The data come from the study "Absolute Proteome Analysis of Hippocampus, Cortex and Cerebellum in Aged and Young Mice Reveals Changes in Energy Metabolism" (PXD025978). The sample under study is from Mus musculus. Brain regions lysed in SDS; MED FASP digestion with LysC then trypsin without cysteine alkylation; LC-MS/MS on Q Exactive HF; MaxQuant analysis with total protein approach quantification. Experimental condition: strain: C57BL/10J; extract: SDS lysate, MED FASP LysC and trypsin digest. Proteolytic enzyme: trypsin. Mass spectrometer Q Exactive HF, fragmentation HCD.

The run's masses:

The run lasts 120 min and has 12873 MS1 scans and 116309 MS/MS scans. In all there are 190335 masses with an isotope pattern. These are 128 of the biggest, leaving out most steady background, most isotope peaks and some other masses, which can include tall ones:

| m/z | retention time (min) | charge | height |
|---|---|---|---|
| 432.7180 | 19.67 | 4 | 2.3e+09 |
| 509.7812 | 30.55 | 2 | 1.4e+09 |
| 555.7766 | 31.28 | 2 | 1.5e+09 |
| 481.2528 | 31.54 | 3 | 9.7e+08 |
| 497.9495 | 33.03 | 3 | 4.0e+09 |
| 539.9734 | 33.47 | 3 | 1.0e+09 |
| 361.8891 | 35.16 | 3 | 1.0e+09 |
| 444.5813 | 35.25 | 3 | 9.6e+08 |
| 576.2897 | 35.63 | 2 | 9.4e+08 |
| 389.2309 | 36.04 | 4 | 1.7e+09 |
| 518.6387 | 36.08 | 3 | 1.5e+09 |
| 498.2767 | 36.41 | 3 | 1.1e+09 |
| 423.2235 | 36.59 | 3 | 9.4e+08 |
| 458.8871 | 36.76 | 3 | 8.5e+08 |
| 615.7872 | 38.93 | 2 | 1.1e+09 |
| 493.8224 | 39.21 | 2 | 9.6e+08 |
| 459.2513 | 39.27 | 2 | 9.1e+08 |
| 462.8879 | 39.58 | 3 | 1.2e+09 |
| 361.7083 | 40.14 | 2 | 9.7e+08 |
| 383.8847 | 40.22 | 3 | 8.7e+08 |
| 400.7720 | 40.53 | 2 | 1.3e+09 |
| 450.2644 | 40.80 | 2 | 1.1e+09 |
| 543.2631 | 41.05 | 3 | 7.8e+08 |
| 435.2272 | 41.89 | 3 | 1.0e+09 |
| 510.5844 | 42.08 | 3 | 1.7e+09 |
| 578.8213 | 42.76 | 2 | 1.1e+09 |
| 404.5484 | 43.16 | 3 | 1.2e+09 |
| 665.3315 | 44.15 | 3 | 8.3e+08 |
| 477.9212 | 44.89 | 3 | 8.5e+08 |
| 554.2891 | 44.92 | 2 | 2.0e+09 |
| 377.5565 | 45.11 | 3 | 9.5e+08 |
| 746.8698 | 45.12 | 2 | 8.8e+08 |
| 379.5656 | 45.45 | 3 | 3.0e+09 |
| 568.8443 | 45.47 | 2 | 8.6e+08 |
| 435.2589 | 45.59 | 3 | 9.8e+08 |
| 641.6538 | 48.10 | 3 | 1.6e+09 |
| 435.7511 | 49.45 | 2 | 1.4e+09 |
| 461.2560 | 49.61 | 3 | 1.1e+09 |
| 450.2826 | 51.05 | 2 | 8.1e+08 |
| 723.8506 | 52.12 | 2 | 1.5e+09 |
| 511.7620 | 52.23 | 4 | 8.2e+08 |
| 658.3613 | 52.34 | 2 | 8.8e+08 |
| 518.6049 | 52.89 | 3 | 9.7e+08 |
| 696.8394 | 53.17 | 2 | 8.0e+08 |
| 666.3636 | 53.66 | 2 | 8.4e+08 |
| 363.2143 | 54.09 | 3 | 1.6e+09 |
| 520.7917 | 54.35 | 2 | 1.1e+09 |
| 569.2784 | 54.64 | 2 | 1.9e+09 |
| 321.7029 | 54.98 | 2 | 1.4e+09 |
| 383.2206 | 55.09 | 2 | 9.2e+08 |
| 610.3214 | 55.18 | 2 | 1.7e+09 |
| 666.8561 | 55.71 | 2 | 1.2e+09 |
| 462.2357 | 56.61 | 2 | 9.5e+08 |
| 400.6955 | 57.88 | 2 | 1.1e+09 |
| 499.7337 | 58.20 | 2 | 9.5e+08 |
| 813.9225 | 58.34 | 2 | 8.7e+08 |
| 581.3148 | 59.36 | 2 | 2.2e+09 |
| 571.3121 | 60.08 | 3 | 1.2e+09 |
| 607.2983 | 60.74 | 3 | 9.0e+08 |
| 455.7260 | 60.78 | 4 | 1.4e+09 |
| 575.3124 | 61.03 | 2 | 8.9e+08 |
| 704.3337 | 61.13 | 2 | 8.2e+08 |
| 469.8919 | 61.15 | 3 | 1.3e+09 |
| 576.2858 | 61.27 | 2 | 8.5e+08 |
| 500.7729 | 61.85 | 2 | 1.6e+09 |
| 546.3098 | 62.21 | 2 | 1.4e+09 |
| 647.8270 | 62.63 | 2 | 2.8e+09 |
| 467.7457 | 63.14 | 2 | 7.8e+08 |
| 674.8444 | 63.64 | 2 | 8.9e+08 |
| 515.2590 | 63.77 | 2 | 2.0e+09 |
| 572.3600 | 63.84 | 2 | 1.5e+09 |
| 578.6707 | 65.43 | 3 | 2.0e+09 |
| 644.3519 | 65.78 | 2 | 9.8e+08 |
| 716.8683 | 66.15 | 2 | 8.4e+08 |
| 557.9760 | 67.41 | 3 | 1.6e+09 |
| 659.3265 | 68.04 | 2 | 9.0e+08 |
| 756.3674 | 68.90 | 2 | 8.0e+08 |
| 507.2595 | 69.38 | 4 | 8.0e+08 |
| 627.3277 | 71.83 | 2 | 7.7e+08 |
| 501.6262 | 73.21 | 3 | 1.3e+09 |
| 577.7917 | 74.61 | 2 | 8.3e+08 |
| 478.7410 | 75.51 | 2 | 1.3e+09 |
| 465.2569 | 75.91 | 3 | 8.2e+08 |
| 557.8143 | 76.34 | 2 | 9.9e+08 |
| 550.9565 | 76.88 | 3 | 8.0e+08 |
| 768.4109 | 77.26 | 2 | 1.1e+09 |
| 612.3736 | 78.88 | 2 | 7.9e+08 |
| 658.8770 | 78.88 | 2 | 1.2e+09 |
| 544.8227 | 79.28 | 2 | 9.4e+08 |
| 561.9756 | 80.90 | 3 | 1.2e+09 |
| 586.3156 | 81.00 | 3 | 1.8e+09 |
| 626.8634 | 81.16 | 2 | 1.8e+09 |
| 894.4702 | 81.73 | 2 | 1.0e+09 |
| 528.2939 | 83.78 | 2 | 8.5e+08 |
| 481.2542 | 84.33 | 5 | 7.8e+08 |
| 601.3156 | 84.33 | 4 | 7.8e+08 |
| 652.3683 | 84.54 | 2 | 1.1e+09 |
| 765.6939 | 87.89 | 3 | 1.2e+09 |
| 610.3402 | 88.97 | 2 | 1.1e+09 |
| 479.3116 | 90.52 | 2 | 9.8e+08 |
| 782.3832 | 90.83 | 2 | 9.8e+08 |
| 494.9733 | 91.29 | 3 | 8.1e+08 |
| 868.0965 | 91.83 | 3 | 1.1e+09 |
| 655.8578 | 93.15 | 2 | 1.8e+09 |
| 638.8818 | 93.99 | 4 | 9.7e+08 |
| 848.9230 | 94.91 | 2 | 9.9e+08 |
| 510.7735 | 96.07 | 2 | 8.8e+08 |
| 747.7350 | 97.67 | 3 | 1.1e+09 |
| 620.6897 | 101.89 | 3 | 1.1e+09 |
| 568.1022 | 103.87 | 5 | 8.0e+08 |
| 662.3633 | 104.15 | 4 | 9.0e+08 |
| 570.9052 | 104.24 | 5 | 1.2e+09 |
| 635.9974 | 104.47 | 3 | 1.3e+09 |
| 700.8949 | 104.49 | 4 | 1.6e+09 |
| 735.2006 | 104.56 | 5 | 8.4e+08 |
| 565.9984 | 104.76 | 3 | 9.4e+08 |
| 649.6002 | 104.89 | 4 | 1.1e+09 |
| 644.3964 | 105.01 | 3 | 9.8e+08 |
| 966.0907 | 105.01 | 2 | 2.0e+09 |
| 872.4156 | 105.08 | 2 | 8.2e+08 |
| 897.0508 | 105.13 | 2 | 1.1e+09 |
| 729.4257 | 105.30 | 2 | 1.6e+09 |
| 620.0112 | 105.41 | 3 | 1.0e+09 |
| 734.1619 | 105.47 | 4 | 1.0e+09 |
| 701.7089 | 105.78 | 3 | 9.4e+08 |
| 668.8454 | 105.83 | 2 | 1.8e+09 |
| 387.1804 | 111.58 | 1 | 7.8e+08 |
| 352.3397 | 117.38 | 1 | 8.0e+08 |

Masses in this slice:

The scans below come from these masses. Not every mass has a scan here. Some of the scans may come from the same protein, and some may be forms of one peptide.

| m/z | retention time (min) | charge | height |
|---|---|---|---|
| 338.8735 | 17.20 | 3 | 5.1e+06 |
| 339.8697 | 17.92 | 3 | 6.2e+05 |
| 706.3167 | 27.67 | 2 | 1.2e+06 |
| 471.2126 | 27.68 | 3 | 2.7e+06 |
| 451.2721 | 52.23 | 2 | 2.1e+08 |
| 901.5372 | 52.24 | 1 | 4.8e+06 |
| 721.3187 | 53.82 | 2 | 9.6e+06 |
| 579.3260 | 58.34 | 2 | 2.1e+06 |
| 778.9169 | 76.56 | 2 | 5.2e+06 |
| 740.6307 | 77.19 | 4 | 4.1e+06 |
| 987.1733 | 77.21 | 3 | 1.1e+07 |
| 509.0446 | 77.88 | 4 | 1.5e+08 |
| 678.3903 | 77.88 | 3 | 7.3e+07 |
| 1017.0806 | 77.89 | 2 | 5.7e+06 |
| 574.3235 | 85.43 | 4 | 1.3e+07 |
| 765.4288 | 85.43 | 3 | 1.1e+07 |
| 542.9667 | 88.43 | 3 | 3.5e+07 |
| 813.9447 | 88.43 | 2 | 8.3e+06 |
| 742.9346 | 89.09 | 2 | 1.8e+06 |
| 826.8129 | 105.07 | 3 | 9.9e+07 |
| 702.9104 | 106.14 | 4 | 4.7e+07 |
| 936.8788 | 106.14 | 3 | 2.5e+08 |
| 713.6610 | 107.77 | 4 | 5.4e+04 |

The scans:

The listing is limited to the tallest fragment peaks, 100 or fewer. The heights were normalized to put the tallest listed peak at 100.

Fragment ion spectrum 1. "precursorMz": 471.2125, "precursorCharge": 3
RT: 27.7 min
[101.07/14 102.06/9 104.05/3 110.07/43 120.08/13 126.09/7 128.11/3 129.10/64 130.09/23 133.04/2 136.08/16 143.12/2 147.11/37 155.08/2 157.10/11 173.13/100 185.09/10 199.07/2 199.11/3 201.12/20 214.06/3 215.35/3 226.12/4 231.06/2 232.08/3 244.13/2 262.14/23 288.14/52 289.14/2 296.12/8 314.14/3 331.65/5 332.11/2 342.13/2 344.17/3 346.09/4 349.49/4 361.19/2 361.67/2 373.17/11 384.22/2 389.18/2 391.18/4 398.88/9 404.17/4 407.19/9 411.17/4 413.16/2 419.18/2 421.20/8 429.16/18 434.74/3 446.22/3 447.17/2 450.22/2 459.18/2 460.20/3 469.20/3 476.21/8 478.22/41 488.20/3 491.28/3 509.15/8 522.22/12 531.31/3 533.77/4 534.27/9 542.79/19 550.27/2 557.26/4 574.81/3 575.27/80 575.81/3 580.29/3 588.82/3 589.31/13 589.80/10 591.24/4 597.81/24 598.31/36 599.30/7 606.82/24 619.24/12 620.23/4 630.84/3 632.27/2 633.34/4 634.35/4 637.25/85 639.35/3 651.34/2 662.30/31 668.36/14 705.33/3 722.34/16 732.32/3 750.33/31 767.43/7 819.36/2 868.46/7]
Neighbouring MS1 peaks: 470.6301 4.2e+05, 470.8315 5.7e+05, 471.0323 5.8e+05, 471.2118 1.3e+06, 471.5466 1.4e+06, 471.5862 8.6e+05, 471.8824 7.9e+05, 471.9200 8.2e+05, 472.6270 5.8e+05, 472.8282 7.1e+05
Peptide call: KYDDDISPSEDK - almost certain
From: Kinesin light chain 1 (Klc1, O88447)
Marked peaks: [(102.06, "Imm-E"), (129.10, "y1-H2O+"), (130.09, "y1-NH3+"), (136.08, "Imm-Y"), (147.11, "y1+"), (157.10, "internal SP-CO"), (173.13, "internal IS-CO"), (185.09, "internal SP"), (201.12, "internal IS"), (231.06, "internal DD"), (244.13, "y2-H2O+"), (262.14, "y2+"), (288.14, "y5++"), (296.12, "internal PSE-H2O"), (314.14, "internal PSE"), (331.65, "y6++"), (332.11, "internal SED"), (346.09, "internal DDD"), (373.17, "y3-H2O+"), (389.18, "b3-H2O+"), (391.18, "y3+"), (407.19, "b3+"), (419.18, "b7++"), (429.16, "internal PSED"), (460.20, "y4-H2O+"), (478.22, "y4+"), (509.15, "internal YDDD"), (522.22, "b4+"), (557.26, "y5-H2O+"), (575.27, "y5+"), (619.24, "b5-H2O+"), (637.25, "b5+"), (662.30, "y6+"), (722.34, "a6+"), (732.32, "b6-H2O+"), (750.33, "b6+"), (819.36, "b7-H2O+")]

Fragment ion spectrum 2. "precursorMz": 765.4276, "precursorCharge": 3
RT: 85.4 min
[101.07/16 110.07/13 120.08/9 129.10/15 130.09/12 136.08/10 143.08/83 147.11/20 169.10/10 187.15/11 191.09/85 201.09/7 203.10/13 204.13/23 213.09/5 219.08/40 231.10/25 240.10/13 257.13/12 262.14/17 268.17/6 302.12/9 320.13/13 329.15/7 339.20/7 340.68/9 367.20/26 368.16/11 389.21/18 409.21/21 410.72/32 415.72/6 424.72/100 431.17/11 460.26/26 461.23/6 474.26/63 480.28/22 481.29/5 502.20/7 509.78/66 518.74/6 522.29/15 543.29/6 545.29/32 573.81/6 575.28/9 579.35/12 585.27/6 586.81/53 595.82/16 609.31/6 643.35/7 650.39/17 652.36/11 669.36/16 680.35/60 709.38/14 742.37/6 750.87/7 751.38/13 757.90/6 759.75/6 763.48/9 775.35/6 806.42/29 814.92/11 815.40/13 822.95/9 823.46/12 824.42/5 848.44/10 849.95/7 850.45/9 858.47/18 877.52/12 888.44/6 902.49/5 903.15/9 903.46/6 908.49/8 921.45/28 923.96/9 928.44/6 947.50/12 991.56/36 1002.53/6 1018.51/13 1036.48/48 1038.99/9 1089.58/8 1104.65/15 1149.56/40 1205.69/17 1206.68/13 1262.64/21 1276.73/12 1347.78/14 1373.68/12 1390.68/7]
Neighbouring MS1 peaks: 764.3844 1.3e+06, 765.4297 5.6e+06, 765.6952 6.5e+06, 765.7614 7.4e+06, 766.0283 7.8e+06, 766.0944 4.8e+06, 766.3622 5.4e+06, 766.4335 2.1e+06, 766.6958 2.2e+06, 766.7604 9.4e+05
Peptide call: TLGRDHPAVAATLNNLAVLYGK - almost certain
From: Kinesin light chain 1 (Klc1, O88447) (or a close relative)
Marked peaks: [(110.07, "Imm-H"), (129.10, "y1-H2O+"), (130.09, "y1-NH3+"), (136.08, "Imm-Y"), (143.08, "internal AA"), (147.11, "y1+"), (169.10, "internal PA"), (187.15, "a2+"), (204.13, "y2+"), (268.17, "internal PAV"), (339.20, "internal PAVA"), (340.68, "b6++"), (367.20, "y3+"), (389.21, "b7++"), (415.72, "b8-H2O++"), (424.72, "b8++"), (474.26, "b9++"), (480.28, "y4+"), (509.78, "b10++"), (543.29, "b5+"), (545.29, "b11++"), (579.35, "y5+"), (586.81, "b12-H2O++"), (595.82, "b12++"), (643.35, "b13-H2O++"), (650.39, "y6+"), (652.36, "b13++"), (680.35, "b6+"), (709.38, "b14++"), (757.90, "b15-NH3++"), (759.75, "p-NH3+++"), (763.48, "y7+"), (822.95, "b16++"), (823.46, "b16++ M+1"), (848.44, "b8+"), (849.95, "b17-NH3++"), (850.45, "b17-NH3++ M+1"), (858.47, "b17++"), (877.52, "y8+"), (947.50, "b9+"), (991.56, "y9+"), (1089.58, "b11+"), (1104.65, "y10+"), (1205.69, "y11+"), (1276.73, "y12+"), (1347.78, "y13+")]

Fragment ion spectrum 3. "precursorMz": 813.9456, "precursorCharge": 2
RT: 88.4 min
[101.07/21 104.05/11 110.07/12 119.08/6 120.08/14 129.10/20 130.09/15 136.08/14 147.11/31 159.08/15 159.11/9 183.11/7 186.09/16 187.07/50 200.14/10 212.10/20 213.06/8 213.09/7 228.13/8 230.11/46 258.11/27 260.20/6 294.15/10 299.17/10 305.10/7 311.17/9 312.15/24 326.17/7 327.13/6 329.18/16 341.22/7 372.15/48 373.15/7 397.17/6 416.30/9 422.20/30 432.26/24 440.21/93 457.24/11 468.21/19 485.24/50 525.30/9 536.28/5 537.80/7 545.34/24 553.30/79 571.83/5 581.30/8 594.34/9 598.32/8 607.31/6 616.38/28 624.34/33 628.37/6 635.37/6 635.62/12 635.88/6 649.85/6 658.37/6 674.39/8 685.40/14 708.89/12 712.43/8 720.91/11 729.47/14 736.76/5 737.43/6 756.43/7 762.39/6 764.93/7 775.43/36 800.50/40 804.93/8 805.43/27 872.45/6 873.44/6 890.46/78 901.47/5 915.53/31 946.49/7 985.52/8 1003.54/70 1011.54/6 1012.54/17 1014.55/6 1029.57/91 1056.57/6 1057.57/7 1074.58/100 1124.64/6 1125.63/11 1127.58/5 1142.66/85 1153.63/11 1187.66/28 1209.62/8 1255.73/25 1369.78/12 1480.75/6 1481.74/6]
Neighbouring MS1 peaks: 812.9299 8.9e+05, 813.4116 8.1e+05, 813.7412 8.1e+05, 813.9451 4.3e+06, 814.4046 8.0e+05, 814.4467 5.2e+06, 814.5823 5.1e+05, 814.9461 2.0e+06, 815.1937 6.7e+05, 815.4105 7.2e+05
Peptide call: DAANLLNDALAIREK - almost certain
From: Kinesin light chain 1 (Klc1, O88447)
Marked peaks: [(129.10, "y1-H2O+"), (130.09, "y1-NH3+"), (147.11, "y1+"), (159.08, "a2+"), (186.09, "internal AN"), (187.07, "b2+"), (200.14, "internal NL-CO"), (228.13, "internal NL"), (230.11, "a3+"), (258.11, "b3+"), (299.17, "internal ANL"), (341.22, "internal NLL"), (372.15, "b4+"), (432.26, "y3+"), (457.24, "a5+"), (468.21, "b5-NH3+"), (485.24, "b5+"), (545.34, "y4+"), (571.83, "y10++"), (581.30, "b6-NH3+"), (598.32, "b6+"), (616.38, "y5+"), (628.37, "y11++"), (685.40, "y12++"), (712.43, "y6-NH3+"), (720.91, "y13++"), (729.47, "y6+"), (756.43, "y14++"), (800.50, "y7+"), (804.93, "p-H2O++"), (805.43, "p-NH3++"), (915.53, "y8+"), (1012.54, "y9-NH3+"), (1029.57, "y9+"), (1124.64, "y10-H2O+"), (1125.63, "y10-NH3+"), (1142.66, "y10+"), (1255.73, "y11+"), (1369.78, "y12+")]

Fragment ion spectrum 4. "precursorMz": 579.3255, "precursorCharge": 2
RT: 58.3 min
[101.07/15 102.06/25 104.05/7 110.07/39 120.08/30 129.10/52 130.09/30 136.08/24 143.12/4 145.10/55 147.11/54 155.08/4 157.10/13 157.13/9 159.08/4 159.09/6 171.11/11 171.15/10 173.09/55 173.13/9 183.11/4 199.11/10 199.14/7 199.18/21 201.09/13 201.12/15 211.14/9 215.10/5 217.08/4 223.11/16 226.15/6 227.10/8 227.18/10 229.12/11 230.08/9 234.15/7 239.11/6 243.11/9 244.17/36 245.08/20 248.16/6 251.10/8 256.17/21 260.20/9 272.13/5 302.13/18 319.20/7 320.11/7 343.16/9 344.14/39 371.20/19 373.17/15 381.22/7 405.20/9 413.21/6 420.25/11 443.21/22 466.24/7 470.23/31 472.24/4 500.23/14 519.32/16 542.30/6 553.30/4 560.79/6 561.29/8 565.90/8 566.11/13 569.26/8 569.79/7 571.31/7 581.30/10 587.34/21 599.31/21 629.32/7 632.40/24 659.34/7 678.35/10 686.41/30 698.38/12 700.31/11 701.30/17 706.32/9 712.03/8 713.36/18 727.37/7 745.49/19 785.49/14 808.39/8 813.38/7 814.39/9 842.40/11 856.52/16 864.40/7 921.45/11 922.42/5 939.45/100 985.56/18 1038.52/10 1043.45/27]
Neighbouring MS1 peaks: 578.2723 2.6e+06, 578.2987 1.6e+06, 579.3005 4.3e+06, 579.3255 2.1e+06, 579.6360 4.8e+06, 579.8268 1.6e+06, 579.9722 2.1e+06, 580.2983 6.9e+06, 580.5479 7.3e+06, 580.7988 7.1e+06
Peptide call: TAEAVVTEIPK - almost certain
From: 60 kDa heat shock protein, mitochondrial (Hspd1, P63038)
Marked peaks: [(102.06, "Imm-E"), (129.10, "y1-H2O+"), (130.09, "y1-NH3+"), (145.10, "a2+"), (147.11, "y1+"), (155.08, "b2-H2O+"), (173.09, "b2+"), (226.15, "y2-H2O+"), (244.17, "y2+"), (302.13, "b3+"), (373.17, "b4+"), (420.25, "y8-NH3++"), (472.24, "b5+"), (553.30, "b6-H2O+"), (571.31, "b6+"), (587.34, "y5+"), (686.41, "y6+"), (856.52, "y8+"), (985.56, "y9+")]

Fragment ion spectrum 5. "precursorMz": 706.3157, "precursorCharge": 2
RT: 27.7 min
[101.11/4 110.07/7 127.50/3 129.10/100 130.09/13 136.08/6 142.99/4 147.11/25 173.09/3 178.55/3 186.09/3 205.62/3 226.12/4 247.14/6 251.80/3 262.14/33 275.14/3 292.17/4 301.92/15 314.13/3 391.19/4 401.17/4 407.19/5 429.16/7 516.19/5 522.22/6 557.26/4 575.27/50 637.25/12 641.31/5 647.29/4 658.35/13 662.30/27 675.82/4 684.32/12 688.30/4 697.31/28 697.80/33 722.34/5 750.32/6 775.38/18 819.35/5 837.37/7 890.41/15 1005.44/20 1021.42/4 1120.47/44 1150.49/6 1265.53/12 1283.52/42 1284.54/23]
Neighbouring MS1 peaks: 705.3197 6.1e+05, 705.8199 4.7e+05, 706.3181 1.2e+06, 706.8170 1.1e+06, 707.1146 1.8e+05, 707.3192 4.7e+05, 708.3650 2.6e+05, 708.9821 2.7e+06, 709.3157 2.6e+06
Same neutral mass as scan 1, at another charge and at about the same time. The peaks in common include scan 1's b4+, b5+, b6+, y1+, y2+, y3+, y5+ and y6+.
Peptide call: KYDDDISPSEDK - almost certain
From: Kinesin light chain 1 (Klc1, O88447)
Marked peaks: [(101.11, "a1+"), (129.10, "y1-H2O+"), (130.09, "y1-NH3+"), (136.08, "Imm-Y"), (147.11, "y1+"), (262.14, "y2+"), (275.14, "b2-NH3+"), (292.17, "b2+"), (314.13, "internal PSE"), (391.19, "y3+"), (401.17, "internal SPSE"), (407.19, "b3+"), (429.16, "internal PSED"), (522.22, "b4+"), (557.26, "y5-H2O+"), (575.27, "y5+"), (637.25, "b5+"), (662.30, "y6+"), (697.31, "p-H2O++"), (697.80, "p-NH3++"), (722.34, "a6+"), (750.32, "b6+"), (775.38, "y7+"), (819.35, "b7-H2O+"), (837.37, "b7+"), (890.41, "y8+"), (1005.44, "y9+"), (1120.47, "y10+"), (1150.49, "b10+"), (1265.53, "b11+"), (1283.52, "y11+")]

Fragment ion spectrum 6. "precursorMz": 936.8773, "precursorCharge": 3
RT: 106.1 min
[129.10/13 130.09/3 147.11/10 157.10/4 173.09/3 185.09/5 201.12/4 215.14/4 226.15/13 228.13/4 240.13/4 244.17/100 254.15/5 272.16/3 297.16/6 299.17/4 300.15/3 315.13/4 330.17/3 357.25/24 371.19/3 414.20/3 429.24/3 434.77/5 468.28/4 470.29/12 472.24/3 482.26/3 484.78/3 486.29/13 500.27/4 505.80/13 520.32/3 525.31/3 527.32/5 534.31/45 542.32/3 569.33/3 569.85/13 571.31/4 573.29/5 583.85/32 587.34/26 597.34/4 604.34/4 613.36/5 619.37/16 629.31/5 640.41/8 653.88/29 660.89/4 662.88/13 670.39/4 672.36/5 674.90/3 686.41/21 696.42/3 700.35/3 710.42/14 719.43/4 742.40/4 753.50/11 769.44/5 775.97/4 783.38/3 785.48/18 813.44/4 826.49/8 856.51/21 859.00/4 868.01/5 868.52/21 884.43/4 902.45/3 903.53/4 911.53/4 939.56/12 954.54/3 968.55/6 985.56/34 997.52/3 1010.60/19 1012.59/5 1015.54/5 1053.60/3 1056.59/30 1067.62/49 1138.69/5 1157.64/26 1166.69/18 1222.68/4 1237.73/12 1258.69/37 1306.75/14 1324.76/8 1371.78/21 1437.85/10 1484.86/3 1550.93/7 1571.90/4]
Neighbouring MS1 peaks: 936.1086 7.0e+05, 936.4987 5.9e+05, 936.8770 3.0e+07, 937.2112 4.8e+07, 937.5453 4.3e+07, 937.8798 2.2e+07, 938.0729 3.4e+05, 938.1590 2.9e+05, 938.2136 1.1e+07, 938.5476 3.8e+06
Compared with scan 4, the neutral mass is about 1650.97 Da heavier. The peaks in common include scan 4's y1+, y2+, y5+, y6+, y8+ and y9+.
Peptide call: VVRTALLDAAGVASLLTTAEAVVTEIPK - almost certain
From: 60 kDa heat shock protein, mitochondrial (Hspd1, P63038)
Marked peaks: [(129.10, "y1-H2O+"), (130.09, "y1-NH3+"), (147.11, "y1+"), (157.10, "internal GV"), (173.09, "internal TA"), (201.12, "internal SL"), (215.14, "internal LT"), (226.15, "y2-H2O+"), (228.13, "internal AGV"), (244.17, "y2+"), (254.15, "internal ASL-H2O"), (272.16, "internal ASL"), (299.17, "internal AAGV"), (300.15, "internal LDA"), (315.13, "internal DAAG"), (330.17, "internal VTE"), (357.25, "y3+"), (429.24, "internal VVTE"), (434.77, "b8++"), (468.28, "y4-H2O+"), (470.29, "b9++"), (486.29, "y4+"), (505.80, "b10++"), (525.31, "b11-H2O++"), (534.31, "b11++"), (569.33, "y5-H2O+"), (583.85, "b12++"), (587.34, "y5+"), (619.37, "b13++"), (640.41, "b6+"), (653.88, "b14-H2O++"), (662.88, "b14++"), (686.41, "y6+"), (710.42, "b15-H2O++"), (719.43, "b15++"), (753.50, "b7+"), (775.97, "b16++"), (785.48, "y7+"), (826.49, "b17++"), (856.51, "y8+"), (868.01, "b18-H2O++"), (868.52, "b8+"), (903.53, "b19-H2O++"), (939.56, "b9+"), (985.56, "y9+"), (1010.60, "b10+"), (1053.60, "b22-NH3++"), (1056.59, "y10+"), (1067.62, "b11+"), (1157.64, "y11+"), (1166.69, "b12+"), (1237.73, "b13+"), (1258.69, "y12+"), (1306.75, "b14-H2O+"), (1324.76, "b14+"), (1371.78, "y13+"), (1437.85, "b15+"), (1484.86, "y14+"), (1550.93, "b16+"), (1571.90, "y15+")]

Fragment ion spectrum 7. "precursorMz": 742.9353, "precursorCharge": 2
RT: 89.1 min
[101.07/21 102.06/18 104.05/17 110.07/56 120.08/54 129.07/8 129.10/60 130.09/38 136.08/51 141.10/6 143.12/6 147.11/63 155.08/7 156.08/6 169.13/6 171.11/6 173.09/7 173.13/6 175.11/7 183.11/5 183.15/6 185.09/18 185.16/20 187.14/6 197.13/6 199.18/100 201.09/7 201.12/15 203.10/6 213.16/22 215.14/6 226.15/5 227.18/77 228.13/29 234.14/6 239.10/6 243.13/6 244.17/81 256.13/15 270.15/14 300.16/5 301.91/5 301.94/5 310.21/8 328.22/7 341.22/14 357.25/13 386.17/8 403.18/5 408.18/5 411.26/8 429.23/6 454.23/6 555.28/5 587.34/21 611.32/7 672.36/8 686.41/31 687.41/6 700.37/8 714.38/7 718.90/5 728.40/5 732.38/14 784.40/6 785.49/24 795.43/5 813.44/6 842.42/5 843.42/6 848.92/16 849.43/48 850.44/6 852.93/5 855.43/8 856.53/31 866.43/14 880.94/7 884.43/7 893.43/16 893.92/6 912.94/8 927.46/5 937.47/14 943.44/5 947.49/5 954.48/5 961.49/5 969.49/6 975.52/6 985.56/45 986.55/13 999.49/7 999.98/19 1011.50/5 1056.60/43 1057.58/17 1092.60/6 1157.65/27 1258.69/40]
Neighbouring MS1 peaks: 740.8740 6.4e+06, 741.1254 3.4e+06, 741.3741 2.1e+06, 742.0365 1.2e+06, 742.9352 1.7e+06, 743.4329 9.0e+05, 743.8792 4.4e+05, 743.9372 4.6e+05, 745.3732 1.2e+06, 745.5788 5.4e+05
Compared with scan 4, this peptide measures about 327.22 Da heavier. Recurring here: that scan's y1+, y2+, y5+, y6+, y8+ and y9+.
Peptide call: LLTTAEAVVTEIPK - almost certain
From: 60 kDa heat shock protein, mitochondrial (Hspd1, P63038)
Marked peaks: [(102.06, "Imm-E"), (129.10, "y1-H2O+"), (130.09, "y1-NH3+"), (143.12, "internal AV-CO"), (147.11, "y1+"), (155.08, "internal TA-H2O"), (171.11, "internal AV"), (173.09, "internal TA"), (173.13, "internal VT-CO"), (175.11, "internal TT-CO"), (183.11, "internal VT-H2O"), (185.09, "internal TT-H2O"), (187.14, "internal LT-CO"), (197.13, "internal LT-H2O"), (199.18, "a2+"), (201.09, "internal AE"), (201.12, "internal VT"), (203.10, "internal TT"), (215.14, "internal LT"), (227.18, "b2+"), (243.13, "internal EI"), (244.17, "y2+"), (300.16, "internal EAV"), (310.21, "b3-H2O+"), (328.22, "b3+"), (357.25, "y3+"), (403.18, "internal TTAE"), (411.26, "b4-H2O+"), (429.23, "internal VVTE"), (587.34, "y5+"), (686.41, "y6+"), (785.49, "y7+"), (856.53, "y8+"), (985.56, "y9+"), (1056.60, "y10+"), (1157.65, "y11+"), (1258.69, "y12+")]

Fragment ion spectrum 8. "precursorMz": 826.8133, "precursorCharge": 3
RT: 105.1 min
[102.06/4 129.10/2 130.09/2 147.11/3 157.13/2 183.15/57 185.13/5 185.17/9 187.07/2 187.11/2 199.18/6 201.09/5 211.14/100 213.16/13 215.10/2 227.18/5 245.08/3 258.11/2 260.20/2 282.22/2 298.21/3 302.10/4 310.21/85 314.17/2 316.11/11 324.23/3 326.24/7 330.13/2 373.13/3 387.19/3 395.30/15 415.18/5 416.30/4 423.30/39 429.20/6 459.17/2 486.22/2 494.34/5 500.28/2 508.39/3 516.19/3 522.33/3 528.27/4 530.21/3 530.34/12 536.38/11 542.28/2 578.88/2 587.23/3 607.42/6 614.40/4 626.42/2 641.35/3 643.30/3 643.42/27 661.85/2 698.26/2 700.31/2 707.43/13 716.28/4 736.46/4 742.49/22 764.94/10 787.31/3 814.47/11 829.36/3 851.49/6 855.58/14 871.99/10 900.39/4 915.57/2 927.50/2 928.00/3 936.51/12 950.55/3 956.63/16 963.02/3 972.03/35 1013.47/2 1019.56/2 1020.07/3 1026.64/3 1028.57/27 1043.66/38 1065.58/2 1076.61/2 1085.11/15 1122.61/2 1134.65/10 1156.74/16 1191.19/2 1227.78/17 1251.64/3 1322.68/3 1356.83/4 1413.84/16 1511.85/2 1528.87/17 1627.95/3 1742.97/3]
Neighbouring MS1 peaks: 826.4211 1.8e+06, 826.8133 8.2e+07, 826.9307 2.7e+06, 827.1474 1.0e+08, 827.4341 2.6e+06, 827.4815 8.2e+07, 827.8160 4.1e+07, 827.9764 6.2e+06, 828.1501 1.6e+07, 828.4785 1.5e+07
Peptide call: PLVIIAEDVDGEALSTLVLNRLK - almost certain
From: 60 kDa heat shock protein, mitochondrial (Hspd1, P63038)
Marked peaks: [(102.06, "Imm-E"), (129.10, "y1-H2O+"), (130.09, "y1-NH3+"), (147.11, "y1+"), (157.13, "internal IA-CO"), (183.15, "a2+"), (185.13, "internal IA"), (185.17, "internal LV-CO"), (187.07, "internal GE"), (187.11, "internal DV-CO"), (199.18, "internal II-CO"), (201.09, "internal AE"), (211.14, "b2+"), (213.16, "internal LV"), (215.10, "internal DV"), (227.18, "internal II"), (245.08, "internal ED"), (258.11, "internal GEA"), (260.20, "y2+"), (282.22, "a3+"), (298.21, "internal IIA"), (302.10, "internal DGE"), (310.21, "b3+"), (314.17, "internal IAE"), (316.11, "internal AED"), (326.24, "internal LVI"), (330.13, "internal DVD"), (373.13, "internal DGEA"), (395.30, "a4+"), (415.18, "internal AEDV"), (416.30, "y3+"), (423.30, "b4+"), (429.20, "internal IAED"), (459.17, "internal EDVD"), (508.39, "a5+"), (522.33, "y9++"), (530.34, "y4+"), (536.38, "b5+"), (578.88, "y10++"), (607.42, "b6+"), (614.40, "y11++"), (643.42, "y5+"), (707.43, "y13++"), (736.46, "b7+"), (742.49, "y6+"), (764.94, "y14++"), (814.47, "y15++"), (851.49, "b8+"), (855.58, "y7+"), (871.99, "y16++"), (927.50, "y17-H2O++"), (928.00, "y17-NH3++"), (936.51, "y17++"), (950.55, "b9+"), (956.63, "y8+"), (963.02, "y18-H2O++"), (972.03, "y18++"), (1019.56, "y19-H2O++"), (1020.07, "y19-NH3++"), (1026.64, "y9-NH3+"), (1028.57, "y19++"), (1043.66, "y9+"), (1065.58, "b10+"), (1085.11, "y20++"), (1122.61, "b11+"), (1134.65, "y21++"), (1156.74, "y10+"), (1191.19, "y22++"), (1227.78, "y11+"), (1251.64, "b12+"), (1322.68, "b13+"), (1356.83, "y12+"), (1413.84, "y13+"), (1511.85, "y14-NH3+"), (1528.87, "y14+"), (1627.95, "y15+"), (1742.97, "y16+")]

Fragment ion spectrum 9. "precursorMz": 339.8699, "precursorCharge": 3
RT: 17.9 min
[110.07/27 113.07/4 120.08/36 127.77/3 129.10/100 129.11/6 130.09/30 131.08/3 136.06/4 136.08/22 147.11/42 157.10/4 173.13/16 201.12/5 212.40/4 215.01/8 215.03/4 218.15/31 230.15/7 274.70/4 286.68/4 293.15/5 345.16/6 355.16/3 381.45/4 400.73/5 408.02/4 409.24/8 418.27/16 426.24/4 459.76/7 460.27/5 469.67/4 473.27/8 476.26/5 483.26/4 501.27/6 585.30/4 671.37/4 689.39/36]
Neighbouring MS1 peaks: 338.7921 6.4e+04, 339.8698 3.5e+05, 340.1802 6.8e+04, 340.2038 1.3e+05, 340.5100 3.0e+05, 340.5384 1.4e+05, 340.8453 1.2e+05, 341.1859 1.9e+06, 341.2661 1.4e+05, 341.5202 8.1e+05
Peptide call: VTKDGVTVAK - highly likely
From: 60 kDa heat shock protein, mitochondrial (Hspd1, P63038)
Marked peaks: [(129.10, "y1-H2O+"), (130.09, "y1-NH3+"), (147.11, "y1+"), (157.10, "internal GV"), (173.13, "a2+"), (201.12, "b2+"), (218.15, "y2+"), (230.15, "internal TK"), (400.73, "b8++"), (409.24, "y8++"), (418.27, "y4+"), (426.24, "b4-H2O+"), (459.76, "y9++"), (473.27, "a5+"), (483.26, "b5-H2O+"), (501.27, "b5+"), (671.37, "y7-H2O+"), (689.39, "y7+")]

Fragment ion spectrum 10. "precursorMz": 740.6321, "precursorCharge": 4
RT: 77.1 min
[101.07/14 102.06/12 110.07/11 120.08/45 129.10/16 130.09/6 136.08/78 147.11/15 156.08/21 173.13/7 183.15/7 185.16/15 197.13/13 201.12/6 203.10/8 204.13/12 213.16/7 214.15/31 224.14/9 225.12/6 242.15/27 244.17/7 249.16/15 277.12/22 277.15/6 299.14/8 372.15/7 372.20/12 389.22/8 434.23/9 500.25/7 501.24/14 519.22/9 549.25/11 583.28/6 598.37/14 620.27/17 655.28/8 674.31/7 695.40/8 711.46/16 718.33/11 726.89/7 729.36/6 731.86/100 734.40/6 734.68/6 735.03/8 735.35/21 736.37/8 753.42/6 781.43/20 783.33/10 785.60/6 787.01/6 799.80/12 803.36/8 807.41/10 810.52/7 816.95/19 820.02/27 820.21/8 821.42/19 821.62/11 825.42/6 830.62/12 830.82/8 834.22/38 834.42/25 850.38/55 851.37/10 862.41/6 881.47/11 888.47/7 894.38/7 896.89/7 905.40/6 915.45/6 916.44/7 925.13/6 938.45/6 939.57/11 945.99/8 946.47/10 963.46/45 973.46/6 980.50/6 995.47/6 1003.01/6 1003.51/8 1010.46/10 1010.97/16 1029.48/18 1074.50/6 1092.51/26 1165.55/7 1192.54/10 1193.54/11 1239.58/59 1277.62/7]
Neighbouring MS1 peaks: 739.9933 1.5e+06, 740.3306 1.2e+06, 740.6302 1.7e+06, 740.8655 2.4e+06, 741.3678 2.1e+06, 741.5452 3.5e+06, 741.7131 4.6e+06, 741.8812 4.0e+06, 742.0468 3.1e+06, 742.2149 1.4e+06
Peptide call: LVQDVANNTNEEAGDGTTTATVLARSIAK - highly likely
From: 60 kDa heat shock protein, mitochondrial (Hspd1, P63038)
Marked peaks: [(101.07, "Imm-Q"), (102.06, "Imm-E"), (129.10, "y1-H2O+"), (130.09, "y1-NH3+"), (147.11, "y1+"), (185.16, "a2+"), (201.12, "y2-NH3+"), (213.16, "b2+"), (695.40, "y14++"), (736.37, "p-NH3++++"), (781.43, "y16++"), (816.95, "y17++"), (881.47, "y18++"), (916.44, "y27+++"), (938.45, "b9-NH3+"), (945.99, "y19++"), (1003.01, "y20++"), (1003.51, "y20++ M+1")]

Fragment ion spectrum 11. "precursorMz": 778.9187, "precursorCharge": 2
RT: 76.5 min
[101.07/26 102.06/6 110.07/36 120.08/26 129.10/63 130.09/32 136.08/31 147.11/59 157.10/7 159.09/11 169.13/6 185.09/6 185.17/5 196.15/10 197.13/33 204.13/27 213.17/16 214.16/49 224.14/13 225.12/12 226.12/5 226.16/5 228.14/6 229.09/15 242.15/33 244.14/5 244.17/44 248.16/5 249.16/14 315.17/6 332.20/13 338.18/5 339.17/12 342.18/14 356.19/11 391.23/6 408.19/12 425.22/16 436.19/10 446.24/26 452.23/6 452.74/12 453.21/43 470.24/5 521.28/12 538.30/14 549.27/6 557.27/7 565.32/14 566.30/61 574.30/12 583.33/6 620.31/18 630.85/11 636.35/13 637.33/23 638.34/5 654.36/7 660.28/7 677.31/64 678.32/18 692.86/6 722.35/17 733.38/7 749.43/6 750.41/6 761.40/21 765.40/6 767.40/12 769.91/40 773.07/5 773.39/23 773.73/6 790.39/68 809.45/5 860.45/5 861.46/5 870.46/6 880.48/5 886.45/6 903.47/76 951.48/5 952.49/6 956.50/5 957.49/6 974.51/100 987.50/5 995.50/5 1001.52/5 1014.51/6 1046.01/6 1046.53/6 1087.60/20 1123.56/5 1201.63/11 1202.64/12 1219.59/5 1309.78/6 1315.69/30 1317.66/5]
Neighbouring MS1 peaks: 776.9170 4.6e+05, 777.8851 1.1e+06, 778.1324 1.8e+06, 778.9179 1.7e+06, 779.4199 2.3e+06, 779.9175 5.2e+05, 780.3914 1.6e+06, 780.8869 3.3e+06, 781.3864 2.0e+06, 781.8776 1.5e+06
Peptide call: QLNNLALLCQNQGK - almost certain
From: Kinesin light chain 1 (Klc1, O88447) (or a close relative)
Marked peaks: [(101.07, "a1+"), (129.10, "y1-H2O+"), (130.09, "y1-NH3+"), (147.11, "y1+"), (204.13, "y2+"), (214.16, "a2+"), (224.14, "b2-H2O+"), (225.12, "b2-NH3+"), (228.14, "internal LN"), (229.09, "internal NN"), (242.15, "b2+"), (315.17, "y3-NH3+"), (332.20, "y3+"), (338.18, "b3-H2O+"), (339.17, "b3-NH3+"), (342.18, "internal LNN"), (356.19, "b3+"), (446.24, "y4+"), (452.23, "b4-H2O+"), (453.21, "b4-NH3+"), (470.24, "b4+"), (557.27, "y5-NH3+"), (565.32, "b5-H2O+"), (566.30, "b5-NH3+"), (574.30, "y5+"), (583.33, "b5+"), (636.35, "b6-H2O+"), (637.33, "b6-NH3+"), (654.36, "b6+"), (660.28, "y6-NH3+"), (677.31, "y6+"), (749.43, "b7-H2O+"), (750.41, "b7-NH3+"), (769.91, "p-H2O++"), (790.39, "y7+"), (886.45, "y8-NH3+"), (903.47, "y8+"), (957.49, "y9-NH3+"), (974.51, "y9+"), (1087.60, "y10+"), (1201.63, "y11+"), (1202.64, "y11+ M+1"), (1315.69, "y12+")]

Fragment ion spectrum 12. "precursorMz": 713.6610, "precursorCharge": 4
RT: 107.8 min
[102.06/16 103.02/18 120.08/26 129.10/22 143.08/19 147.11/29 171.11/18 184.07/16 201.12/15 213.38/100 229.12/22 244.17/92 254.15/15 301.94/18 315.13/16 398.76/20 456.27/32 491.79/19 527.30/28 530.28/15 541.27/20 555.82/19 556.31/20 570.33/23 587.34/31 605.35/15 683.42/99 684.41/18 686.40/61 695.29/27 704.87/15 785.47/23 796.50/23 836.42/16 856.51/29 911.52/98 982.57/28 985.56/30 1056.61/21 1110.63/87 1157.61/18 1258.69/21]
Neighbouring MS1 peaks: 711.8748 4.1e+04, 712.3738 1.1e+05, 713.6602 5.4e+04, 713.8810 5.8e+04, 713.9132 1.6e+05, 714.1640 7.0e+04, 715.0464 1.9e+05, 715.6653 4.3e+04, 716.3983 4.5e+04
Against scan 6, the neutral mass is about 43.00 Da heavier. Recurring here: scan 6's y2+, y5+, y6+, y7+, y8+, y9+, y10+ and y12+. Shifted by that mass, divided by the ion's charge: that scan's b6+ to 683.42, b7+ to 796.50, b8+ to 911.52, b8++ to 456.27, b9+ to 982.57.
Peptide call: (carb)-VVRTALLDAAGVASLLTTAEAVVTEIPK - highly likely
From: 60 kDa heat shock protein, mitochondrial (Hspd1, P63038)
Marked peaks: [(102.06, "Imm-E"), (129.10, "y1-H2O+"), (143.08, "b1+"), (147.11, "y1+"), (171.11, "internal VA"), (201.12, "internal SL"), (229.12, "internal LD"), (244.17, "y2+"), (315.13, "internal DAAG"), (398.76, "b7++"), (456.27, "b8++"), (491.79, "b9++"), (527.30, "b10++"), (555.82, "b11++"), (556.31, "b11++ M+1"), (570.33, "b5+"), (587.34, "y5+"), (605.35, "b12++"), (683.42, "b6+"), (686.40, "y6+"), (785.47, "y7+"), (796.50, "b7+"), (856.51, "y8+"), (911.52, "b8+"), (982.57, "b9+"), (985.56, "y9+"), (1056.61, "y10+"), (1110.63, "b11+"), (1258.69, "y12+")]

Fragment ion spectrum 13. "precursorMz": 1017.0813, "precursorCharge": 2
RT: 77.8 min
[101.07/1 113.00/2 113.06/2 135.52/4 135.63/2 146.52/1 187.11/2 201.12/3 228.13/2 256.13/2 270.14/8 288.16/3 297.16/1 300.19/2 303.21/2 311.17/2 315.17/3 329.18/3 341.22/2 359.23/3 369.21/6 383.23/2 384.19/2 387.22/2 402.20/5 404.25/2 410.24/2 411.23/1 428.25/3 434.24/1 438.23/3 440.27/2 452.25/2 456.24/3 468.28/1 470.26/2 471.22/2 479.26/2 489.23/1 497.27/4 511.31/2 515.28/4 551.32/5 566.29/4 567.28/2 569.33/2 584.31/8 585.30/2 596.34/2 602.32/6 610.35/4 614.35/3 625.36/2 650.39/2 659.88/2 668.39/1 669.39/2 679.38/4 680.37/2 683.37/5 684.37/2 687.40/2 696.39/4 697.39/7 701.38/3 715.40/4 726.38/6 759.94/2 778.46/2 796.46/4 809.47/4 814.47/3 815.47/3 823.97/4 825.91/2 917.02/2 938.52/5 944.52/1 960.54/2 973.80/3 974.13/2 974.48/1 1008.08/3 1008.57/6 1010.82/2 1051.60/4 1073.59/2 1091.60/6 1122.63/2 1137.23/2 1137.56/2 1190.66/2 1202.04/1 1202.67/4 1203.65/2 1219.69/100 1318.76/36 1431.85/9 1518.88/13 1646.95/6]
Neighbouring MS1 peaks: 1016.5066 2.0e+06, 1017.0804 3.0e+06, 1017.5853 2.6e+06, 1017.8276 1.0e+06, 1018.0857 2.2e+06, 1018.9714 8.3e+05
Peptide call: ISSVQSIVPALEIANAHRK - almost certain
From: 60 kDa heat shock protein, mitochondrial (Hspd1, P63038)
Marked peaks: [(101.07, "Imm-Q"), (187.11, "internal SV"), (201.12, "b2+"), (228.13, "internal VQ"), (270.14, "b3-H2O+"), (288.16, "b3+"), (297.16, "internal SVQ-H2O"), (300.19, "internal SIV"), (303.21, "y2+"), (311.17, "internal QSI-H2O"), (315.17, "internal SVQ"), (329.18, "internal QSI"), (359.23, "a4+"), (369.21, "b4-H2O+"), (387.22, "b4+"), (402.20, "internal SSVQ"), (411.23, "internal PALE"), (428.25, "internal VQSI"), (440.27, "y3+"), (497.27, "b5-H2O+"), (511.31, "y4+"), (515.28, "b5+"), (584.31, "b6-H2O+"), (602.32, "b6+"), (610.35, "y11++"), (625.36, "y5+"), (659.88, "y12++"), (687.40, "a7+"), (696.39, "y6+"), (697.39, "b7-H2O+"), (715.40, "b7+"), (759.94, "y14++"), (796.46, "b8-H2O+"), (809.47, "y7+"), (814.47, "b8+"), (815.47, "y15-NH3++"), (823.97, "y15++"), (917.02, "y17++"), (938.52, "y8+"), (960.54, "y18++"), (1008.08, "p-H2O++"), (1008.57, "p-NH3++"), (1051.60, "y9+"), (1202.67, "y11-NH3+"), (1219.69, "y11+"), (1318.76, "y12+"), (1431.85, "y13+"), (1518.88, "y14+"), (1646.95, "y15+")]

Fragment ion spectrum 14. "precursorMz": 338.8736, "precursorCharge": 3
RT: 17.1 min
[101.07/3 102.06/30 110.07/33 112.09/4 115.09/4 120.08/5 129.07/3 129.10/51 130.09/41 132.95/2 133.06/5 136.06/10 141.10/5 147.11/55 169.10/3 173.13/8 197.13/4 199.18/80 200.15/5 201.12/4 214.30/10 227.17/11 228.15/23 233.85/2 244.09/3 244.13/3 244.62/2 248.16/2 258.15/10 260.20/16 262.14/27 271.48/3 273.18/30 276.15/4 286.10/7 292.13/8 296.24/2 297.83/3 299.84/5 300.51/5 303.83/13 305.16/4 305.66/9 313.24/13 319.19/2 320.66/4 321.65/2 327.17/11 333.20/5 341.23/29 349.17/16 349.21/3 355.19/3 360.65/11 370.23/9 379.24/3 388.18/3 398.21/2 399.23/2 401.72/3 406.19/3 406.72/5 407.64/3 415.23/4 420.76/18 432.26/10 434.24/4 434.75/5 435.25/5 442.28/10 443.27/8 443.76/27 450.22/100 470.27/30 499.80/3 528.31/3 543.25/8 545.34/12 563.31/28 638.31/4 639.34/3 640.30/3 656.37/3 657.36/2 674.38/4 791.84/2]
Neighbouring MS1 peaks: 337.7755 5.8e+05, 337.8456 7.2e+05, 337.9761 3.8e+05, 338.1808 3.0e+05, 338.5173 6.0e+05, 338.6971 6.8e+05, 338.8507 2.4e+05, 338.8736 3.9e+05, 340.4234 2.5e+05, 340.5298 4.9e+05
Peptide call: RALEIREK - almost certain
From: Kinesin light chain 1 (Klc1, O88447) (or a close relative)
Marked peaks: [(102.06, "Imm-E"), (112.09, "Imm-R-NH3"), (129.10, "y1-H2O+"), (130.09, "y1-NH3+"), (147.11, "y1+"), (200.15, "a2+"), (228.15, "b2+"), (258.15, "y2-H2O+"), (273.18, "y4++"), (276.15, "y2+"), (313.24, "a3+"), (333.20, "p-NH3+++"), (341.23, "b3+"), (370.23, "b6++"), (399.23, "internal EIR"), (415.23, "y3-NH3+"), (420.76, "y7-H2O++"), (432.26, "y3+"), (434.75, "b7++"), (435.25, "b7++ M+1"), (442.28, "a4+"), (470.27, "b4+"), (528.31, "y4-NH3+"), (545.34, "y4+"), (656.37, "y5-H2O+"), (657.36, "y5-NH3+"), (674.38, "y5+")]

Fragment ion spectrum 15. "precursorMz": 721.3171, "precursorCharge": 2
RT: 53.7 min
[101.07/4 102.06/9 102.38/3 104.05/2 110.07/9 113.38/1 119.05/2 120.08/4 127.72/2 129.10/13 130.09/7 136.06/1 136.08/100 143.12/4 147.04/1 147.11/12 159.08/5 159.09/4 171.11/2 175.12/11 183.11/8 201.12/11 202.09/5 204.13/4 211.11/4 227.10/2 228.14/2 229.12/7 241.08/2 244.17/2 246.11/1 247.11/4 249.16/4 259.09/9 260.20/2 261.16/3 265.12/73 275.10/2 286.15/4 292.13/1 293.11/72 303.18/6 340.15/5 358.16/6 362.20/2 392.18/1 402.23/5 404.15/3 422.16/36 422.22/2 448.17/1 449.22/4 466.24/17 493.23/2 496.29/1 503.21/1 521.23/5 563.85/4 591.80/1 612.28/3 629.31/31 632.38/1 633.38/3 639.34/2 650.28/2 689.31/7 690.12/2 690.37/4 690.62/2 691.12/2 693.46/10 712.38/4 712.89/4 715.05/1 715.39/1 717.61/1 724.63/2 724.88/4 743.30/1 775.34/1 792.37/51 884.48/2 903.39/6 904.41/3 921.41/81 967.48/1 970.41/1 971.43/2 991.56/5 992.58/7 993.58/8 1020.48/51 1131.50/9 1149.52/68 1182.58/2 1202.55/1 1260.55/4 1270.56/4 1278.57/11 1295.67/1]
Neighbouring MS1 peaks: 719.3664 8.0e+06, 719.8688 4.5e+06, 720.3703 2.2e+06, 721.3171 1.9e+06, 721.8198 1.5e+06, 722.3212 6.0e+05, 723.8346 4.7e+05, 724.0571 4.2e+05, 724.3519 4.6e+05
Peptide call: YEEVEYYYQR - almost certain
From: Kinesin light chain 1 (Klc1, O88447)
Marked peaks: [(101.07, "Imm-Q"), (102.06, "Imm-E"), (136.08, "Imm-Y"), (175.12, "y1+"), (201.12, "internal EV-CO"), (211.11, "internal EV-H2O"), (229.12, "internal EV"), (241.08, "internal EE-H2O"), (259.09, "internal EE"), (265.12, "a2+"), (275.10, "b2-H2O+"), (286.15, "y2-NH3+"), (292.13, "internal YQ"), (293.11, "b2+"), (303.18, "y2+"), (340.15, "internal EEV-H2O"), (358.16, "internal EEV"), (392.18, "internal VEY"), (404.15, "b3-H2O+"), (422.16, "b3+"), (449.22, "y3-NH3+"), (466.24, "y3+"), (493.23, "a4+"), (503.21, "b4-H2O+"), (521.23, "b4+"), (612.28, "y4-NH3+"), (629.31, "y4+"), (775.34, "y5-NH3+"), (792.37, "y5+"), (903.39, "y6-H2O+"), (921.41, "y6+"), (1020.48, "y7+"), (1131.50, "y8-H2O+"), (1149.52, "y8+"), (1260.55, "y9-H2O+"), (1278.57, "y9+")]

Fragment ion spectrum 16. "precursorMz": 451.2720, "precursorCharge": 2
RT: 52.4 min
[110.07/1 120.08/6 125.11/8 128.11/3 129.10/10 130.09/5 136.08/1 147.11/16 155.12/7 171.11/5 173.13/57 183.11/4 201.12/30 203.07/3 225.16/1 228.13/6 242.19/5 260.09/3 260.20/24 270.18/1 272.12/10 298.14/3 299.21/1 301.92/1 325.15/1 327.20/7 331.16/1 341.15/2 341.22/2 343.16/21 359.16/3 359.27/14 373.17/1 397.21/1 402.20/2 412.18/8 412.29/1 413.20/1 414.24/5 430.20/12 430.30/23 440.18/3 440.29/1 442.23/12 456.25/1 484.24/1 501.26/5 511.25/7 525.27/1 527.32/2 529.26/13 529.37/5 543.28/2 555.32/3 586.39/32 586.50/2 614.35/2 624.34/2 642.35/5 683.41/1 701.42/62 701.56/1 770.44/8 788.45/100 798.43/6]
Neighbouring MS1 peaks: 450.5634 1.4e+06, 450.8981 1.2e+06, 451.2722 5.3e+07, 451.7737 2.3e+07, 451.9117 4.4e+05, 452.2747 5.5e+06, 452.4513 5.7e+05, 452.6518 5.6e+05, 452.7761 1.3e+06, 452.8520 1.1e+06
Peptide call: LSDGVAVLK - almost certain
From: 60 kDa heat shock protein, mitochondrial (Hspd1, P63038)
Marked peaks: [(129.10, "y1-H2O+"), (130.09, "y1-NH3+"), (147.11, "y1+"), (171.11, "internal VA"), (173.13, "a2+"), (183.11, "b2-H2O+"), (201.12, "b2+"), (203.07, "internal SD"), (228.13, "internal GVA"), (242.19, "y2-H2O+"), (260.09, "internal SDG"), (260.20, "y2+"), (270.18, "internal VAV"), (272.12, "internal DGV"), (298.14, "b3-H2O+"), (327.20, "internal GVAV"), (343.16, "internal DGVA"), (359.16, "internal SDGV"), (359.27, "y3+"), (373.17, "b4+"), (412.29, "y4-H2O+"), (430.30, "y4+"), (525.27, "b6-H2O+"), (529.37, "y5+"), (543.28, "b6+"), (586.39, "y6+"), (614.35, "a7+"), (624.34, "b7-H2O+"), (642.35, "b7+"), (683.41, "y7-H2O+"), (701.42, "y7+"), (770.44, "y8-H2O+"), (788.45, "y8+")]

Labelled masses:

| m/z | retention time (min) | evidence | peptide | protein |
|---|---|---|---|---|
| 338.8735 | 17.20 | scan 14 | RALEIREK | Klc1 (or a close relative) |
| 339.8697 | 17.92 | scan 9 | VTKDGVTVAK | Hspd1 |
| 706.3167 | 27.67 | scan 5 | KYDDDISPSEDK | Klc1 |
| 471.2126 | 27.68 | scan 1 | KYDDDISPSEDK | Klc1 |
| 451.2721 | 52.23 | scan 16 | LSDGVAVLK | Hspd1 |
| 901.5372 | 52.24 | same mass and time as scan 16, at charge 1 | LSDGVAVLK | Hspd1 |
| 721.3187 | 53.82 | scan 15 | YEEVEYYYQR | Klc1 |
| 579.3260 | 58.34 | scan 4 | TAEAVVTEIPK | Hspd1 |
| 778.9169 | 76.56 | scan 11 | QLNNLALLCQNQGK | Klc1 (or a close relative) |
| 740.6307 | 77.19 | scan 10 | LVQDVANNTNEEAGDGTTTATVLARSIAK | Hspd1 |
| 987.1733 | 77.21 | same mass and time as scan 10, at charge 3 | LVQDVANNTNEEAGDGTTTATVLARSIAK | Hspd1 |
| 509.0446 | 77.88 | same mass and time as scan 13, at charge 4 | ISSVQSIVPALEIANAHRK | Hspd1 |
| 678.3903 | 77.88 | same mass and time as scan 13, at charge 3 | ISSVQSIVPALEIANAHRK | Hspd1 |
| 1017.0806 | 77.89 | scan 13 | ISSVQSIVPALEIANAHRK | Hspd1 |
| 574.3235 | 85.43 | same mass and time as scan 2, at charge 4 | TLGRDHPAVAATLNNLAVLYGK | Klc1 (or a close relative) |
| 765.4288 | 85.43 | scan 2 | TLGRDHPAVAATLNNLAVLYGK | Klc1 (or a close relative) |
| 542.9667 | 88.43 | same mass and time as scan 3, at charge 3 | DAANLLNDALAIREK | Klc1 |
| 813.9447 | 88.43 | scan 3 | DAANLLNDALAIREK | Klc1 |
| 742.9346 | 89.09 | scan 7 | LLTTAEAVVTEIPK | Hspd1 |
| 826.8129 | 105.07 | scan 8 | PLVIIAEDVDGEALSTLVLNRLK | Hspd1 |
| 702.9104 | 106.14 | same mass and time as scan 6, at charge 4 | VVRTALLDAAGVASLLTTAEAVVTEIPK | Hspd1 |
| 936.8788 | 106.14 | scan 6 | VVRTALLDAAGVASLLTTAEAVVTEIPK | Hspd1 |
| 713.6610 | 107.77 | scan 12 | (carb)-VVRTALLDAAGVASLLTTAEAVVTEIPK | Hspd1 |

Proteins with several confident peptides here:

- Scans 1, 2, 3, 5, 11, 14 and 15: 6 peptides of Kinesin light chain 1 (Klc1, O88447). These scans cover residues 156-167, 271-307, 320-327 and 339-362 of its 541 residues. 3 of the peptides could also come from a close relative.
- Scans 4, 6, 7, 8, 9, 10, 12, 13 and 16: 8 peptides of 60 kDa heat shock protein, mitochondrial (Hspd1, P63038). These scans cover residues 73-82, 97-125, 251-292, 397-405 and 524-551 of its 573 residues.